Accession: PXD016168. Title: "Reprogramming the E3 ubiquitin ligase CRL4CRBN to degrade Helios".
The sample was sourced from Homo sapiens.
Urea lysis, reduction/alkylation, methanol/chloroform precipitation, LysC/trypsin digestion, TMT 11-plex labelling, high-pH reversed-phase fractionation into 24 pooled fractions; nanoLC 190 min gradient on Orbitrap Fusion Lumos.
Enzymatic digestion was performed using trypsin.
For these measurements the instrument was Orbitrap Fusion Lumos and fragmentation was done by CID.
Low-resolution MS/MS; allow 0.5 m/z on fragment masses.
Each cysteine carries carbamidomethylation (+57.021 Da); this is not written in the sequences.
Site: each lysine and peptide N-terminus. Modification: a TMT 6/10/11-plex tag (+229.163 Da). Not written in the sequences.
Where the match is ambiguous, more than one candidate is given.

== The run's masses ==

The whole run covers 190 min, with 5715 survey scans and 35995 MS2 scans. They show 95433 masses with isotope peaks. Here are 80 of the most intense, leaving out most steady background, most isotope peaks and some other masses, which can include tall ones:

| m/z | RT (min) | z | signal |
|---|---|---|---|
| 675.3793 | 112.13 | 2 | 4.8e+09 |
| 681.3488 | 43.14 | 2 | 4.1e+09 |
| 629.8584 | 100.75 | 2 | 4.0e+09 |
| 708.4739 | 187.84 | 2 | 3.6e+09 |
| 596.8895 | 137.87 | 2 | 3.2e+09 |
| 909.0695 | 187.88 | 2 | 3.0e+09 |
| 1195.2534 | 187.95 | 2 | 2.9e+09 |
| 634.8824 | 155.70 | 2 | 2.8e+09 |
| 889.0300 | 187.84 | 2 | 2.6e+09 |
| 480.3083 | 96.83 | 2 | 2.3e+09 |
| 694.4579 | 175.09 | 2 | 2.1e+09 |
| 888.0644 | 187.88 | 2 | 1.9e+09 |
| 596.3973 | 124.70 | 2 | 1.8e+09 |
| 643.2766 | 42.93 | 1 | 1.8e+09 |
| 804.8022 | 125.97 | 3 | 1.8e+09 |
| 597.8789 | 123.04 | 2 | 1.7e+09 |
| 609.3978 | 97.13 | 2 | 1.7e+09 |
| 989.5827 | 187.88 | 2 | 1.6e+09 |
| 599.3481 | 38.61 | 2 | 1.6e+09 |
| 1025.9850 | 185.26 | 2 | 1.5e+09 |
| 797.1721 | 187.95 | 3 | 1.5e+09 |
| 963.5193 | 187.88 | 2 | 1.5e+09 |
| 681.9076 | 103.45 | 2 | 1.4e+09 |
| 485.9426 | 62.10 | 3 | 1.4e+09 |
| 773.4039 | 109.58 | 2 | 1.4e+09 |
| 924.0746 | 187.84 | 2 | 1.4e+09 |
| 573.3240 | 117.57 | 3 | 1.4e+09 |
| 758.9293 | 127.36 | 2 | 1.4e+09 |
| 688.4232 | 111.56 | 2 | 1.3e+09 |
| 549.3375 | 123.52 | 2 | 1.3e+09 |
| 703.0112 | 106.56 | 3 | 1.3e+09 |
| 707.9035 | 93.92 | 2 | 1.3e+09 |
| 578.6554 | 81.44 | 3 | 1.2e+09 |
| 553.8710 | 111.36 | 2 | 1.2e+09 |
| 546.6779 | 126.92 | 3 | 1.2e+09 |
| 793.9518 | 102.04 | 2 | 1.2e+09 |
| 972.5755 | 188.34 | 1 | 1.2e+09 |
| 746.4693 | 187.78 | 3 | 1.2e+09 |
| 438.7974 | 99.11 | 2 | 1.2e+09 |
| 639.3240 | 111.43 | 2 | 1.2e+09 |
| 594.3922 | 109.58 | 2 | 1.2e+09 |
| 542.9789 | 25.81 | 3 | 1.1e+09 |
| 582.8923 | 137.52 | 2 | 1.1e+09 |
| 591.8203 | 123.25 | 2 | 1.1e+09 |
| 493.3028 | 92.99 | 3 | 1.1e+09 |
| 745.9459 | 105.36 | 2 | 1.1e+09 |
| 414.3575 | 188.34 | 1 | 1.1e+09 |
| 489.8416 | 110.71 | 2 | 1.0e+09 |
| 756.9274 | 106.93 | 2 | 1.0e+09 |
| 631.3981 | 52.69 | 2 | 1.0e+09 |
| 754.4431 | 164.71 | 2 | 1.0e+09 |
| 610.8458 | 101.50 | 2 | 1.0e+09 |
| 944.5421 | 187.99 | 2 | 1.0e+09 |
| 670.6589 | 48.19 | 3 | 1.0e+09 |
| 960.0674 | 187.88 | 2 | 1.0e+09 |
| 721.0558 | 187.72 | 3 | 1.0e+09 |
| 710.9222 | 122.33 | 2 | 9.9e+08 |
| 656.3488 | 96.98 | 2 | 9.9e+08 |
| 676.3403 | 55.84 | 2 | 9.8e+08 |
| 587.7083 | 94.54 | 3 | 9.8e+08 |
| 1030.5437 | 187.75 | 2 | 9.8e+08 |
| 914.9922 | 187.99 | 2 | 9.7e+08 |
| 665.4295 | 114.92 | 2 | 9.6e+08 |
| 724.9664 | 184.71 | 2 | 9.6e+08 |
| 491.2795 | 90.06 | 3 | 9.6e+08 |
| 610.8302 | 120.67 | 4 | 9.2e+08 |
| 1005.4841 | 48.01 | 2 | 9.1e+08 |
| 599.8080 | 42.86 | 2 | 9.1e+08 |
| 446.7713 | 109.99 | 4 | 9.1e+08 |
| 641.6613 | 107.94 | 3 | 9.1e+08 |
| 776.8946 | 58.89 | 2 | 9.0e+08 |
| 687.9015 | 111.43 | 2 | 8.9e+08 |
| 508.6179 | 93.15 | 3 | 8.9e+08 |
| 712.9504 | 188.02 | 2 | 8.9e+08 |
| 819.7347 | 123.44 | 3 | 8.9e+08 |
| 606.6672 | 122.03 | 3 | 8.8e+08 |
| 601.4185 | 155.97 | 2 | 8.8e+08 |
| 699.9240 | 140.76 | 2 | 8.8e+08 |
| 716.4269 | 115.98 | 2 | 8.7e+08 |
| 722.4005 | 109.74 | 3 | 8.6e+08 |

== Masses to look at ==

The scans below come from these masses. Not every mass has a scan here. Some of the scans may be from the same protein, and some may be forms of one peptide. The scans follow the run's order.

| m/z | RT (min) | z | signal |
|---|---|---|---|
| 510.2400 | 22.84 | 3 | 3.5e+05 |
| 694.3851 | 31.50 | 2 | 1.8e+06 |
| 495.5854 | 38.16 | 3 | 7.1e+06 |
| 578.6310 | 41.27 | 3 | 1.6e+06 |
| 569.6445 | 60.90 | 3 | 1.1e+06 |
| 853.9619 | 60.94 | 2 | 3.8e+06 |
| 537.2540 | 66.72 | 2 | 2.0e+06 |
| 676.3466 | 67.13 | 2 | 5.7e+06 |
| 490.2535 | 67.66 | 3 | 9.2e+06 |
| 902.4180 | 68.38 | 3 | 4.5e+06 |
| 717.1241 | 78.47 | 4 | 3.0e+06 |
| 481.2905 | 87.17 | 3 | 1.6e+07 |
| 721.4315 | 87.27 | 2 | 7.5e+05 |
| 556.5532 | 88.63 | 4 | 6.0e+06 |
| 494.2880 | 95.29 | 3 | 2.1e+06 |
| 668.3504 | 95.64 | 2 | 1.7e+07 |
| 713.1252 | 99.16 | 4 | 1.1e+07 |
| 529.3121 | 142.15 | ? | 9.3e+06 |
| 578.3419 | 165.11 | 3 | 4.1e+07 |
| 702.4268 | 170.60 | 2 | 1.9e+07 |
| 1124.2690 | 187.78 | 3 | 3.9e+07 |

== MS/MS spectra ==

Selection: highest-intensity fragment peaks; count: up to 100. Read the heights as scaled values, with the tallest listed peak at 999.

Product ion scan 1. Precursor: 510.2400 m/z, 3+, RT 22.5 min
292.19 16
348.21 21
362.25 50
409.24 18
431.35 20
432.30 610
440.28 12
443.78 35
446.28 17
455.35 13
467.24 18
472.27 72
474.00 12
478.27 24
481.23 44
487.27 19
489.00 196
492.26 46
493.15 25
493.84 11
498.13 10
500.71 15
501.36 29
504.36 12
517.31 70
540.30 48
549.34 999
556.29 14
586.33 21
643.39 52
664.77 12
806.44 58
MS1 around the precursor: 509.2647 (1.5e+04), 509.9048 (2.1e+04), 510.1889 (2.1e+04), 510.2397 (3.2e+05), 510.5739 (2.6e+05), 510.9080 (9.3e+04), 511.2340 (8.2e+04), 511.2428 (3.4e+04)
Labelled peaks:
362.25	b5++
432.30	b2+
443.78	b6++
472.27	y7++
478.27	b7-H2O++
501.36	a3+
540.30	y9-H2O++
549.34	y9++
586.33	b4+
643.39	y5+
806.44	y6+
Best match: SDPGHYSFSM(+15.99)R 99%

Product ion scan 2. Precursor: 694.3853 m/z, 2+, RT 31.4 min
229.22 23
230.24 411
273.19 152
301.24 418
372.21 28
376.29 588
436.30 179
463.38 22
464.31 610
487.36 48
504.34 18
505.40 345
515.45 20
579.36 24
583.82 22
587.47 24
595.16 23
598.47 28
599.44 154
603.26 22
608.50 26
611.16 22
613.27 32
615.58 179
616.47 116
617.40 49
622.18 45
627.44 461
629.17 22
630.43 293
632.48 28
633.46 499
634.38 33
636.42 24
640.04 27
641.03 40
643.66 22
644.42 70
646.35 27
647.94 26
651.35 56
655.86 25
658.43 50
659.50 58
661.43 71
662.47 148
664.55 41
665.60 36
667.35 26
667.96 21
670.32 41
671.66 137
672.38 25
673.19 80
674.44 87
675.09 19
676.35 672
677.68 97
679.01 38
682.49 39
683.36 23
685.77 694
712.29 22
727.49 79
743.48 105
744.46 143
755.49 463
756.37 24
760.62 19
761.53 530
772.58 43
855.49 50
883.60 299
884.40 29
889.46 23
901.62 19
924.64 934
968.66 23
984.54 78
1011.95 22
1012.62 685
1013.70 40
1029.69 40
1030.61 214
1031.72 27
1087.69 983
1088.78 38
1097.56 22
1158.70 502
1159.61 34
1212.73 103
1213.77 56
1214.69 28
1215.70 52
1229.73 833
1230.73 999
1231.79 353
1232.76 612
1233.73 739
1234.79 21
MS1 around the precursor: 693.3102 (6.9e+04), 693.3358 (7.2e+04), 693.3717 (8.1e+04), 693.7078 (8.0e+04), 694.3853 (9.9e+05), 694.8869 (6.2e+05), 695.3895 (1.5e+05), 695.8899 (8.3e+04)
Labelled peaks:
273.19	a1+
301.24	b1+
376.29	y1+
436.30	a2+
464.31	b2+
487.36	y2-H2O+
505.40	y2+
599.44	a3+
627.44	b3+
633.46	y3+
634.38	y3+ M+1
685.77	precursor-H2O++
727.49	a4+
743.48	y4-H2O+
744.46	y4-NH3+
755.49	b4+
756.37	b4+ M+1
761.53	y4+
883.60	b5+
884.40	b5+ M+1
924.64	y5+
1012.62	b6+
1013.70	b6+ M+1
1087.69	y6+
1088.78	y6+ M+1
Best match: AYYQQEK 99%

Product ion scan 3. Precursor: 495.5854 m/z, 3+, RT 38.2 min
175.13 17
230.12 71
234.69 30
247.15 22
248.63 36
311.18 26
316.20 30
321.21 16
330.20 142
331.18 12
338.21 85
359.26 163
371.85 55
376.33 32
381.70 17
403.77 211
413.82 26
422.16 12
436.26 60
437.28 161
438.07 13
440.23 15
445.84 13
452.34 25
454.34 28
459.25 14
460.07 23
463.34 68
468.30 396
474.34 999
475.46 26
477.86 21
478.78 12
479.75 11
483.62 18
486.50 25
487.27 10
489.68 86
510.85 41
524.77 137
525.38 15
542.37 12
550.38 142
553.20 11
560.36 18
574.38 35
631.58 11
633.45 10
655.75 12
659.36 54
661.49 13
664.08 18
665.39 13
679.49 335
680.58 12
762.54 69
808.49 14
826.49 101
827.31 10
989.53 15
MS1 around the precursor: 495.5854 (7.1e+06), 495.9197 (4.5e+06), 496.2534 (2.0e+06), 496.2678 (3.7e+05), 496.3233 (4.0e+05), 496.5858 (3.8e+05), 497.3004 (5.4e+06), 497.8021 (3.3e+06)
Labelled peaks:
248.63	b2++
330.20	b3++
338.21	y2+
359.26	b1+
403.77	b4++
413.82	y6++
437.28	y3+
468.30	a2+ or b5++
489.68	precursor-H2O+++
524.77	b6++
550.38	y4+
574.38	b7++
659.36	b3+
679.49	y5+
680.58	y5+ M+1
826.49	y6+
827.31	y6+ M+1
989.53	y7+
Best match: EHYM(+15.99)ELVYR 99%

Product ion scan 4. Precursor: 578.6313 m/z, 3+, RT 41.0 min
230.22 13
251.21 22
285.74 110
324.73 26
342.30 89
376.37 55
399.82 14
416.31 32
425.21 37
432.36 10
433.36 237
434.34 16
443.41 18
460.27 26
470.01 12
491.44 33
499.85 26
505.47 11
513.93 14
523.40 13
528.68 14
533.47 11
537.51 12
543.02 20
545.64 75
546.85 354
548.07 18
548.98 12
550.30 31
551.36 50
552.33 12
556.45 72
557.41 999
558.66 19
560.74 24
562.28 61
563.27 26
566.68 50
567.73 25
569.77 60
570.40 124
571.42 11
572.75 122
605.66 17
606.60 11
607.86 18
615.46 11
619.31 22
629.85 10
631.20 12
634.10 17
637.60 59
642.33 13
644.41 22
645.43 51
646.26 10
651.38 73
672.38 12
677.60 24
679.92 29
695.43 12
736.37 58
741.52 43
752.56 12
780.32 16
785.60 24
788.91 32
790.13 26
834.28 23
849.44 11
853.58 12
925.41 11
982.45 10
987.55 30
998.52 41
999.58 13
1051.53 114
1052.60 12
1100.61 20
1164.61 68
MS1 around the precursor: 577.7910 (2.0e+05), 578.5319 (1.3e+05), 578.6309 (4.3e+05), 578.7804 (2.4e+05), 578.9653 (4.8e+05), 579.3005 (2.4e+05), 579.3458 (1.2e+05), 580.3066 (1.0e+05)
Labelled peaks:
285.74	y3++
342.30	y4++
376.37	y1+
425.21	b5++
433.36	y2+
434.34	y2+ M+1
460.27	b2+
499.85	y7++
570.40	y3+
571.42	y3+ M+1
572.75	precursor-H2O+++
651.38	b9++
679.92	b10++
736.37	b4+
998.52	y7+
999.58	y7+ M+1
1051.53	b7+
1052.60	b7+ M+1
1164.61	b8+
Best match: DDM(+15.99)ELSDLHGK 99%

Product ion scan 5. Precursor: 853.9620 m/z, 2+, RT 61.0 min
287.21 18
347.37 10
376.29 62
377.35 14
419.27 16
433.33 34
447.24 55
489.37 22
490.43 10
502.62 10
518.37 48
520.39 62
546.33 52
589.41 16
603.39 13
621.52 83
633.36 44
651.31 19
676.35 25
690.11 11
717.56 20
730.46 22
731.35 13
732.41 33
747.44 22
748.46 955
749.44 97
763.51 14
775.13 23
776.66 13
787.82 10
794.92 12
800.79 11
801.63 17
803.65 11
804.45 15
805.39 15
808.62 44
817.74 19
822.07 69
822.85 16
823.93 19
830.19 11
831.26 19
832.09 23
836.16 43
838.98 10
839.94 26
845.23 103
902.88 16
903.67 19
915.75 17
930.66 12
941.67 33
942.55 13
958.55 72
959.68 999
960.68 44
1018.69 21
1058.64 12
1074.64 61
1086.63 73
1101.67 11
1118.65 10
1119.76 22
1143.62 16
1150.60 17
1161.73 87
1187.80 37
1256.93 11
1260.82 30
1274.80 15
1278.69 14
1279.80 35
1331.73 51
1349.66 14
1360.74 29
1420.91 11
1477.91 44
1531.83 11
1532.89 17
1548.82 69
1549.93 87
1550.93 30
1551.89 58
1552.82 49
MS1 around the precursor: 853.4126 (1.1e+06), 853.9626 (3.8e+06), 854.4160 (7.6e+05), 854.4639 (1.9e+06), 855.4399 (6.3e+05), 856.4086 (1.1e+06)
Labelled peaks:
376.29	y1+
377.35	y1+ M+1
433.33	y2+
447.24	b2+
518.37	a3+
520.39	y3+
546.33	b3+
621.52	y4+
633.36	b4+
730.46	b5-H2O+
731.35	b5-H2O+ M+1
732.41	y5-NH3+
748.46	b5+
749.44	y5+
845.23	precursor-H2O++
941.67	y7-H2O+
942.55	y7-H2O+ M+1
958.55	b7+
959.68	y7+
960.68	y7+ M+1
1074.64	y8+
1086.63	b8+
1161.73	y9+
1260.82	y10+
1331.73	b11+
Best match: GCVSDPLQTSGK 99%

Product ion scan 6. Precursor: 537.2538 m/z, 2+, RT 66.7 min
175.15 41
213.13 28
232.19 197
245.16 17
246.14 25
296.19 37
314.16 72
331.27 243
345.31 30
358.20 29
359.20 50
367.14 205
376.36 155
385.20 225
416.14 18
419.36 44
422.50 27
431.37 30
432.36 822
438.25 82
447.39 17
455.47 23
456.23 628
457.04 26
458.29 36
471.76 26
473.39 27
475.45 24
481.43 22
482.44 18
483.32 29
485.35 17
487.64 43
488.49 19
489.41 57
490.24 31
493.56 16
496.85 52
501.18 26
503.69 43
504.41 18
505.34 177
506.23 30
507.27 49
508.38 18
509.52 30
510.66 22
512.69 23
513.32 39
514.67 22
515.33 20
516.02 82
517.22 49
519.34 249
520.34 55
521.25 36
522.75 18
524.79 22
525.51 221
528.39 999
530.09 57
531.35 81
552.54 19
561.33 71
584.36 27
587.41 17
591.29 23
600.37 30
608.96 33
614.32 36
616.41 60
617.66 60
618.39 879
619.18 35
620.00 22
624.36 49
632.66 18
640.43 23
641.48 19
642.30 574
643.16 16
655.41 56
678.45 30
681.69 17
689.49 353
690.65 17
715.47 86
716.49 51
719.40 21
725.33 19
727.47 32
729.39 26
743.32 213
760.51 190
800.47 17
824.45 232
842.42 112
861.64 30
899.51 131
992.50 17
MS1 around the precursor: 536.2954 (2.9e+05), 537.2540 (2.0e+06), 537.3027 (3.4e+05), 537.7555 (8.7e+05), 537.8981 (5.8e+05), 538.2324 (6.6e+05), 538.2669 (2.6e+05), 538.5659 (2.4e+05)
Labelled peaks: none made
Best match: unidentified

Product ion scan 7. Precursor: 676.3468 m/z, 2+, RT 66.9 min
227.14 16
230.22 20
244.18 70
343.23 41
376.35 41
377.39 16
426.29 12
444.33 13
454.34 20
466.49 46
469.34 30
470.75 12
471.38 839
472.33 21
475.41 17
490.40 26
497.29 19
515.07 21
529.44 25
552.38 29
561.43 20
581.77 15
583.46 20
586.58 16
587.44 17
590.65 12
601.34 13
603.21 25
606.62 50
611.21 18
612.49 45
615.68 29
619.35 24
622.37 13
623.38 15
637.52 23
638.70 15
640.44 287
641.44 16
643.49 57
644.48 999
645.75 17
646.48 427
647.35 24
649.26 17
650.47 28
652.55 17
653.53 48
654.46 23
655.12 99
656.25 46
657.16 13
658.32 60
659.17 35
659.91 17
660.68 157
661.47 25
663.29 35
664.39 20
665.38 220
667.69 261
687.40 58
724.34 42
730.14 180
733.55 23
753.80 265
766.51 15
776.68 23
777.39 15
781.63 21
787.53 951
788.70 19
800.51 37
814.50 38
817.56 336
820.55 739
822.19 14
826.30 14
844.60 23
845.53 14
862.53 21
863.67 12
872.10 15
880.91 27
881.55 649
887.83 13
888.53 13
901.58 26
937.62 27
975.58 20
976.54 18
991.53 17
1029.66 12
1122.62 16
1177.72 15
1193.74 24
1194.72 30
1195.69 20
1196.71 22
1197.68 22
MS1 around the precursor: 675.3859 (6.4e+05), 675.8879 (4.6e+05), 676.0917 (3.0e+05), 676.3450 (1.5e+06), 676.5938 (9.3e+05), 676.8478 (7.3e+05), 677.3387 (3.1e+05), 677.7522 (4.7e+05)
Labelled peaks:
454.34	y4-NH3+
471.38	y4+
490.40	b2+
619.35	b3+
667.69	precursor-H2O++
862.53	y7+
863.67	y7+ M+1
881.55	b5+
975.58	y8+
Best match: M(+15.99)LEFDPAQR 95%

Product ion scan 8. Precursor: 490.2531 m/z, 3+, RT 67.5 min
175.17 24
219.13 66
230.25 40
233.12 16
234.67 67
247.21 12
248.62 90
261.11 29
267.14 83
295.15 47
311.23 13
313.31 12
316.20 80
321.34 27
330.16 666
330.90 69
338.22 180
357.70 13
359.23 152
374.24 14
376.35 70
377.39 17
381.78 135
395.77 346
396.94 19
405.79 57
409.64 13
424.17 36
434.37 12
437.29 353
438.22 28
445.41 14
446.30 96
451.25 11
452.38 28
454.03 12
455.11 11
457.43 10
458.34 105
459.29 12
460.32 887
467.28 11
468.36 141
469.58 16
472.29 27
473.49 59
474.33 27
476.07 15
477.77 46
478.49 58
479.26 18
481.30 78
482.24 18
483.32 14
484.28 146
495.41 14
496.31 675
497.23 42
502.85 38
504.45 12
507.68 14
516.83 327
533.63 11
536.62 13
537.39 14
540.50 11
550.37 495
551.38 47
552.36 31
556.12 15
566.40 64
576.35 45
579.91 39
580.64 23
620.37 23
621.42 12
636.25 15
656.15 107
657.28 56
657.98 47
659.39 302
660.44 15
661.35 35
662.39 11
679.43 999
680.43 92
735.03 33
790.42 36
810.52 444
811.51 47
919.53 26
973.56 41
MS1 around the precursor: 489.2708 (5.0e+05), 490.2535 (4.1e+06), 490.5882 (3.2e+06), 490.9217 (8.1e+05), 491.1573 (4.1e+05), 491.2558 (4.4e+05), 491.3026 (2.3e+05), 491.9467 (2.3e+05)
Relative to scan 3, this peptide measures about 16.00 Da lighter. The peaks in common include scan 3's b1+, b2++, b3+, b3++, y2+, y3+, y4+ and y5+. Shifted by that mass, divided by the ion's charge: that scan's b4++ to 395.77, b6++ to 516.83, b7++ to 566.40, y6+ to 810.52, y6++ to 405.79.
Labelled peaks:
175.17	y1+
219.13	y3++
248.62	b2++
330.16	b3++
338.22	y2+
359.23	b1+
395.77	b4++
405.79	y6++
437.29	y3+
438.22	y3+ M+1
460.32	b5++
468.36	a2+
484.28	precursor-H2O+++
496.31	b2+
497.23	b2+ M+1
516.83	b6++
550.37	y4+
551.38	y4+ M+1
566.40	b7++
659.39	b3+
660.44	b3+ M+1
679.43	y5+
680.43	y5+ M+1
790.42	b4+
810.52	y6+
811.51	y6+ M+1
919.53	b5+
973.56	y7+
Best match: EHYMELVYR 99%

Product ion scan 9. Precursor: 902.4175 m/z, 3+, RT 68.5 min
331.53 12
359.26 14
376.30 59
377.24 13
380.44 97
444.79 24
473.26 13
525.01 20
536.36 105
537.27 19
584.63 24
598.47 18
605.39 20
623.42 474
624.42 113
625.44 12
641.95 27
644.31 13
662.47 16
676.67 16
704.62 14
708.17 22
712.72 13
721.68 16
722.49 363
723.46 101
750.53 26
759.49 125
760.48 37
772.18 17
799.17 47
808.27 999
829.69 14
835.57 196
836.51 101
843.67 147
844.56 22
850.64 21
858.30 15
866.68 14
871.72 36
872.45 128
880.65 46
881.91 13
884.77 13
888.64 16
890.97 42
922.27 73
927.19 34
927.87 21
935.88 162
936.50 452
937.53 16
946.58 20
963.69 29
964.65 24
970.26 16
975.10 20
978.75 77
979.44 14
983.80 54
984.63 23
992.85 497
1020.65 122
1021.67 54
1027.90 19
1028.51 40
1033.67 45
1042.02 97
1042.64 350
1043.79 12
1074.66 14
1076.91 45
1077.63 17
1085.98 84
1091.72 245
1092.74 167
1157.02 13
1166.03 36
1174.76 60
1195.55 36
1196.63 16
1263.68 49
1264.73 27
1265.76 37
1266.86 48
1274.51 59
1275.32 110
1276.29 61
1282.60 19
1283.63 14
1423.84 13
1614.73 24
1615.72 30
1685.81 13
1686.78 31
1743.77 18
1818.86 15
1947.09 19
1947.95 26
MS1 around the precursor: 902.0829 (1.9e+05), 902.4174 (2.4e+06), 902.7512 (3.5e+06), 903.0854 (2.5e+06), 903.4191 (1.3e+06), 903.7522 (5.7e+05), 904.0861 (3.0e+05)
Labelled peaks:
376.30	y1+
377.24	y1+ M+1
380.44	b4++
444.79	b5++
525.01	b6++
536.36	y2+
537.27	y2+ M+1
605.39	y3-H2O+
623.42	y3+
624.42	y3+ M+1
641.95	b8++
722.49	y4+
723.46	y4+ M+1
750.53	b10++
759.49	b4+
760.48	b4+ M+1
808.27	b11++
835.57	y5+
836.51	y5+ M+1
843.67	b12++
935.88	b14++
946.58	y6-NH3+
963.69	y6+
992.85	b15++
1020.65	y7+
1021.67	y7+ M+1
1042.02	b16++
1091.72	y8+
1092.74	y8+ M+1
1195.55	b7+
1196.63	b7+ M+1
1263.68	y10+
1264.73	y10+ M+1
1614.73	b11+
Best match: EREDECFSCGDAGQLVSCK 99%

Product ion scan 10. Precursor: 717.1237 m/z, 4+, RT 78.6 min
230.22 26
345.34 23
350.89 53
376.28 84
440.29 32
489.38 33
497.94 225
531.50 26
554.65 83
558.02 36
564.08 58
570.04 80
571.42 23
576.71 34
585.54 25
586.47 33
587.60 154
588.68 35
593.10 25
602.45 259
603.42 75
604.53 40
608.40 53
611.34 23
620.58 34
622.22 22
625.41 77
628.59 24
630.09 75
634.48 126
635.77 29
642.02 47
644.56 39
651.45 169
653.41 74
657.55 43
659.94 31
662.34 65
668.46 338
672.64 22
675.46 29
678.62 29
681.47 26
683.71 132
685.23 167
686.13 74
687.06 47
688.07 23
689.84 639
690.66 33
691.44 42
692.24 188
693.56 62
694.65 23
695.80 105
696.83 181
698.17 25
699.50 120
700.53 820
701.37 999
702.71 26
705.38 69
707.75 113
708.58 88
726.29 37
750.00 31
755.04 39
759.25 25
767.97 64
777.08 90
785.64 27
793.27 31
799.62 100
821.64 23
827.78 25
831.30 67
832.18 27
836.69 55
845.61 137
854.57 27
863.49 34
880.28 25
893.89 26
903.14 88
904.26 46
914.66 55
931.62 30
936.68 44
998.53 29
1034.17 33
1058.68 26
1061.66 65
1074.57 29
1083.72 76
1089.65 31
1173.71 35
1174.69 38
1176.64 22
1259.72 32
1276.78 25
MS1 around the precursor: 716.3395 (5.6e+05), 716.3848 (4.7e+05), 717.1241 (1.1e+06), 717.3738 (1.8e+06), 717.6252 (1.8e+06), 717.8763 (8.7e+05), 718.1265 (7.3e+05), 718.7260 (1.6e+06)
Labelled peaks:
376.28	y1+
489.38	y2+
497.94	b4++
554.65	b5++
587.60	b1+
588.68	b1+ M+1
602.45	b11+++
634.48	b6++
651.45	b12+++
689.84	b13+++
700.53	y4+
707.75	y10++
777.08	b9++
799.62	y5+
845.61	b10++
903.14	b11++
914.66	y6+
1061.66	y7+
1176.64	y8+
Best match: KYEDICPSTHN(+0.98)M(+15.99)DVPNIK 99%

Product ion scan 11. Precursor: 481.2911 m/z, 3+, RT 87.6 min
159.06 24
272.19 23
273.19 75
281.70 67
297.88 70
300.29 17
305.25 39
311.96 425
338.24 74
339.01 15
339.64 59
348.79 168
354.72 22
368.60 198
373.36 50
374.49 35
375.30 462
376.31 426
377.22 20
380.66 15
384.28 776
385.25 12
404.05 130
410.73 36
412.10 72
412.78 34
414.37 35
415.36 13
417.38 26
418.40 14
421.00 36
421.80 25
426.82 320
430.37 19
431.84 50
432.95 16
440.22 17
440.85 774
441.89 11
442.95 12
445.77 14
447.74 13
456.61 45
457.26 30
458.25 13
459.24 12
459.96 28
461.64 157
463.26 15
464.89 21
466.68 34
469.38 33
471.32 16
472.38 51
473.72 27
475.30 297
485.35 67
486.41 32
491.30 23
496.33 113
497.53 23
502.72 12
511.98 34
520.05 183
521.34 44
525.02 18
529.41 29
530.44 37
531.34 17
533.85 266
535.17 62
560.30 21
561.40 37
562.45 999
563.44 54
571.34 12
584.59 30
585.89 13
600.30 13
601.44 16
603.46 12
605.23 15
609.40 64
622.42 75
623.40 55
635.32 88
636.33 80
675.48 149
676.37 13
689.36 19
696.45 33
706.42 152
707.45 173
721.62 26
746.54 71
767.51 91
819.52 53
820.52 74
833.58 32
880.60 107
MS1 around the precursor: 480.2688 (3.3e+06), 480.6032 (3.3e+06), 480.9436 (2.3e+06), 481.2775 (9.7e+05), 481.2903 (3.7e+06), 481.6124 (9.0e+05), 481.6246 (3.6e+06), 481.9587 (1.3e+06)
Labelled peaks:
159.06	imm(W)
348.79	b4++
375.30	b5-H2O++
376.31	y1+
377.22	y1+ M+1
384.28	b5++
417.38	y5++
440.85	b6++
475.30	precursor-H2O+++
496.33	b2+
497.53	b2+ M+1
562.45	y2+
563.44	y2+ M+1
609.40	b3+
675.48	y3+
676.37	y3+ M+1
696.45	b4+
746.54	y4+
767.51	b5+
833.58	y5+
880.60	b6+
Best match: EHLSALWK 99%

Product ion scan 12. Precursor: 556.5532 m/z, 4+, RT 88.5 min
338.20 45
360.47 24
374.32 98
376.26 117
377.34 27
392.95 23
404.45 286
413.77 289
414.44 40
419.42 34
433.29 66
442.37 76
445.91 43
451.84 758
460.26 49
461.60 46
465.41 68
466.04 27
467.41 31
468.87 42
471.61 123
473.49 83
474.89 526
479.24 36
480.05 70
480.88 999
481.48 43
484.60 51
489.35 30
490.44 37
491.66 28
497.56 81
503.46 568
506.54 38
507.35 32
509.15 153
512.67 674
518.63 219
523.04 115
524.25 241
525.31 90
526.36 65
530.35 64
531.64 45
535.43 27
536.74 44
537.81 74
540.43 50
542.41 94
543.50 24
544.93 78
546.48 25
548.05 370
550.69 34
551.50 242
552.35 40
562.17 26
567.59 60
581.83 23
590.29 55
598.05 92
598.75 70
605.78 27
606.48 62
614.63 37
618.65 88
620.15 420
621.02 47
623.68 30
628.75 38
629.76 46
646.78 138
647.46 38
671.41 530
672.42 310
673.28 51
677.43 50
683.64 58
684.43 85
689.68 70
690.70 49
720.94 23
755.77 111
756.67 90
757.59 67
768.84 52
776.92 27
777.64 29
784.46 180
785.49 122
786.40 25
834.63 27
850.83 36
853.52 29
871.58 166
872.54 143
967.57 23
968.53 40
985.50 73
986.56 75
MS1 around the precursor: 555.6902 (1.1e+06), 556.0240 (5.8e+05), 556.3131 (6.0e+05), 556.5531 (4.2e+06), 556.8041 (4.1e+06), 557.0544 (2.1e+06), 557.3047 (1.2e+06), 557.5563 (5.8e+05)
Labelled peaks:
338.20	y2+
374.32	b2++
413.77	b7+++ or b3-H2O++
451.84	b8+++
480.88	b9+++
518.63	b10+++
523.04	b5++
524.25	y3+
525.31	y3+ M+1
551.50	b6++
620.15	b7++
671.41	y4+
784.46	y5+
871.58	y6+
985.50	y7+
Best match: CKPISGHNSLFWYR 99%

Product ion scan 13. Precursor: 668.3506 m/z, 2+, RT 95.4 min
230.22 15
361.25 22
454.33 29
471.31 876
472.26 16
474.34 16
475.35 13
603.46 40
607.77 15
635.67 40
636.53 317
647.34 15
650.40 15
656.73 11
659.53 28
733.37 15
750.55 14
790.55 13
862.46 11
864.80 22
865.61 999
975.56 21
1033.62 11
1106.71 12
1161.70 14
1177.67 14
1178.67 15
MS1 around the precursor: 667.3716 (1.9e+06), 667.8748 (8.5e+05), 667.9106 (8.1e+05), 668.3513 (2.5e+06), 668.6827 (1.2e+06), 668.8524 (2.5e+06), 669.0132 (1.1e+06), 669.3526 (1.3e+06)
Relative to scan 7, this peptide measures about 15.99 Da lighter. Recurring here: that scan's y4+ and y8+. Shifted by that mass: that scan's b2+ to 474.34, b3+ to 603.46, b5+ to 865.61.
Labelled peaks:
361.25	b1+
454.33	y4-NH3+
471.31	y4+
472.26	y4+ M+1
474.34	b2+
603.46	b3+
659.53	precursor-H2O++
865.61	b5+
975.56	y8+
1033.62	b7+
1161.70	b8+
Best match: MLEFDPAQR 99%

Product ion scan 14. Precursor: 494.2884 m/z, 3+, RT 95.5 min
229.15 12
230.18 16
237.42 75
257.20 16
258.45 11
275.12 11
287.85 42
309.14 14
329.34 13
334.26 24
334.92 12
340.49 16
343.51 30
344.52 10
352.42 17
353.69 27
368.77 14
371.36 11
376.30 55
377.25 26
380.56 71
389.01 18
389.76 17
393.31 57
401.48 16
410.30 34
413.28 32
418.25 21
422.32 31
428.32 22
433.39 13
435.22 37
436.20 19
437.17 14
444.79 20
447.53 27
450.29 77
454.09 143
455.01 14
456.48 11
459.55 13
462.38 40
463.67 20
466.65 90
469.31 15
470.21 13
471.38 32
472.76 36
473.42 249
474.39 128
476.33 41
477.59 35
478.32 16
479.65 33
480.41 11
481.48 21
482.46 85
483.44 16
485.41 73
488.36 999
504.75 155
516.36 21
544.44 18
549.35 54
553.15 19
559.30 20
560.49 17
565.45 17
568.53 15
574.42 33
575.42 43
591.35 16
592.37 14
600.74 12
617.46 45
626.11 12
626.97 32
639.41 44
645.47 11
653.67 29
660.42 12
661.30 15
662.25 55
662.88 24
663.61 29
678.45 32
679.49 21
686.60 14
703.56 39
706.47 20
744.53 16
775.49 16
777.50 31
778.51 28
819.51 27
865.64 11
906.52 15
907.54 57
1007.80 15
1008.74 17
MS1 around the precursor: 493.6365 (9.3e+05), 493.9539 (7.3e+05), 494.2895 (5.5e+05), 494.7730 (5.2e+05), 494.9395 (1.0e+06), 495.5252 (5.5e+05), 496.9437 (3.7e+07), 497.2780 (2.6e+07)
Labelled peaks:
410.30	y7++
454.09	y8++
504.75	y9++
575.42	b3+
706.47	y6+
819.51	y7+
Best match: IMTSLLSPPHR 55%; or DVFSVETPK as its M+1 isotope 20%
More than one sequence is compatible with the scan.

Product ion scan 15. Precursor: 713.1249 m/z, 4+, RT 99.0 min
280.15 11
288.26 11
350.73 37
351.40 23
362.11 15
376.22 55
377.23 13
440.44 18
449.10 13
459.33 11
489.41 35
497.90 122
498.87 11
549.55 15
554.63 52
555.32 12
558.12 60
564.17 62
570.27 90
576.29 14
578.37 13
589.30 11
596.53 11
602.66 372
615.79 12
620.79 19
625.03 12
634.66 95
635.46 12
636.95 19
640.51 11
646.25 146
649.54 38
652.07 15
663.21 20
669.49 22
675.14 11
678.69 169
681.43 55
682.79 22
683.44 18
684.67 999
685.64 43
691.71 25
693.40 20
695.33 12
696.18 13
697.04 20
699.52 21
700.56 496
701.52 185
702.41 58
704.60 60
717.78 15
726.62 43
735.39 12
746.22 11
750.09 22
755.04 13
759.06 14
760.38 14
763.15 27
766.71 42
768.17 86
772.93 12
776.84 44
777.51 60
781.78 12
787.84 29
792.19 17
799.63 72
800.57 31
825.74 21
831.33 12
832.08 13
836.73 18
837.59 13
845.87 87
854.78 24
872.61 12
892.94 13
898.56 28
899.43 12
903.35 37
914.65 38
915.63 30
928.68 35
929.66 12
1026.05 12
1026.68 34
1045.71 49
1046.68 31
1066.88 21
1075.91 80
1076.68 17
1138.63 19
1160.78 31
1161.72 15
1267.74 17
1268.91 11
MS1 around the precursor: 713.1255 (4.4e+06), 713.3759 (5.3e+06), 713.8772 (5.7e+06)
Against scan 10, the neutral mass is about 16.00 Da lighter. The peaks in common include scan 10's b4++, b6++, b10++, b11+++, y2+, y4+, y5+ and y6+. Moved by the same mass, divided by the ion's charge: scan 10's b12+++ to 646.25, b13+++ to 684.67, y7+ to 1045.71, y8+ to 1160.78.
Labelled peaks:
489.41	y2+
497.90	b4++
602.66	b11+++
634.66	b6++
646.25	b12+++
649.54	y9++
684.67	b13+++
700.56	y4+
701.52	y4+ M+1
726.62	b8++
768.17	b9-H2O++
799.63	y5+
800.57	y5+ M+1
845.87	b10++
914.65	y6+
928.68	y14++
1045.71	y7+
1046.68	y7+ M+1
1160.78	y8+
1161.72	y8+ M+1
Best match: KYEDICPSTHN(+0.98)MDVPNIK 90%

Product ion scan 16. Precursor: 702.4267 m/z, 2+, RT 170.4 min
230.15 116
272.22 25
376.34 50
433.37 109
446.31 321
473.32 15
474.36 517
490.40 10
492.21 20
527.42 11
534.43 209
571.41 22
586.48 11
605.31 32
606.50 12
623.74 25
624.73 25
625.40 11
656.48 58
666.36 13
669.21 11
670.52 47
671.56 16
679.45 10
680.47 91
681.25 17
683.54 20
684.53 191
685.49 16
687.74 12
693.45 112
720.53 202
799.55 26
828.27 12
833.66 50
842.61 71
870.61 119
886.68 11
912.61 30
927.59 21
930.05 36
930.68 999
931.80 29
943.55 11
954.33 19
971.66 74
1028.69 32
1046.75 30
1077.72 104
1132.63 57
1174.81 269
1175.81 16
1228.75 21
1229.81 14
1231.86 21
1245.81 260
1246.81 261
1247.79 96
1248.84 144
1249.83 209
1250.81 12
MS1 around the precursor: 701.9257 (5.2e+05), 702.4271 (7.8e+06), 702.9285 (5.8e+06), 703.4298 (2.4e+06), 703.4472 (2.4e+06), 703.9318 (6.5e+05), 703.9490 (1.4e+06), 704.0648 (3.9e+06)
Labelled peaks:
376.34	y1+
433.37	y2+
446.31	a2+
474.36	b2+
534.43	y3+
571.41	b3+
656.48	a4+
684.53	b4+
685.49	b4+ M+1
693.45	precursor-H2O++
720.53	y4+
833.66	y5+
842.61	a5+
870.61	b5+
912.61	y6-H2O+
930.68	y6+
931.80	y6+ M+1
971.66	b6+
1028.69	b7+
1077.72	y7+
Best match: PFPLWTGK 99%

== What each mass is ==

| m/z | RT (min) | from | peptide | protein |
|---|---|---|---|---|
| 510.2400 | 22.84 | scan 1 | SDPGHYSFSM(+15.99)R | PSMB8 |
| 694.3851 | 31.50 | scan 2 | AYYQQEK | POLR1A |
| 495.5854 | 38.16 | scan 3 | EHYM(+15.99)ELVYR | POLR1A |
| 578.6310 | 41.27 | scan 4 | DDM(+15.99)ELSDLHGK | PDPR |
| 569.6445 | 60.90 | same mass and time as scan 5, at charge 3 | GCVSDPLQTSGK | NSD1 |
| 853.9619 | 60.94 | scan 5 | GCVSDPLQTSGK | NSD1 |
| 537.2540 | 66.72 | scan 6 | unknown | - |
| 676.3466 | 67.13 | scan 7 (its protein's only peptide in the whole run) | M(+15.99)LEFDPAQR | CLK3 (rests on one peptide) |
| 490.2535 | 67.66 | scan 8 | EHYMELVYR | POLR1A |
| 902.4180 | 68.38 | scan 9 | EREDECFSCGDAGQLVSCK | NSD1 |
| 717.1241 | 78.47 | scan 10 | KYEDICPSTHN(+0.98)M(+15.99)DVPNIK | EIF5A (or a close relative) |
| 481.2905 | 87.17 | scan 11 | EHLSALWK | POLR1A |
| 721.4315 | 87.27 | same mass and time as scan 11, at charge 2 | EHLSALWK | POLR1A |
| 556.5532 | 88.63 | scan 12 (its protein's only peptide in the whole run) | CKPISGHNSLFWYR | TRBV12-3 (rests on one peptide) |
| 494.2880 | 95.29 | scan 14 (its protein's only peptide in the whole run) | IMTSLLSPPHR (uncertain) | BRD10, if the peptide is right (rests on one peptide) |
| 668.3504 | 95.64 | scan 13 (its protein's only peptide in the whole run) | MLEFDPAQR | CLK3 (rests on one peptide) |
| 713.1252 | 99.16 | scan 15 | KYEDICPSTHN(+0.98)MDVPNIK | EIF5A (or a close relative) |
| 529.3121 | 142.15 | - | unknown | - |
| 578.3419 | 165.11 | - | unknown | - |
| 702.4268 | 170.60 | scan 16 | PFPLWTGK | POLR1A |
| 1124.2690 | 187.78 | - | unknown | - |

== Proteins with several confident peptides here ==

- Scans 2, 3, 8, 11 and 16: 4 peptides of DNA-directed RNA polymerase I subunit RPA1 (POLR1A, O95602). These scans cover residues 263-270, 651-659, 678-685 and 1325-1331 of its 1720 residues.
- Scans 5 and 9: 2 peptides of Histone-lysine N-methyltransferase, H3 lysine-36 specific (NSD1, Q96L73). These scans cover residues 2116-2134 and 2507-2518 of its 2696 residues.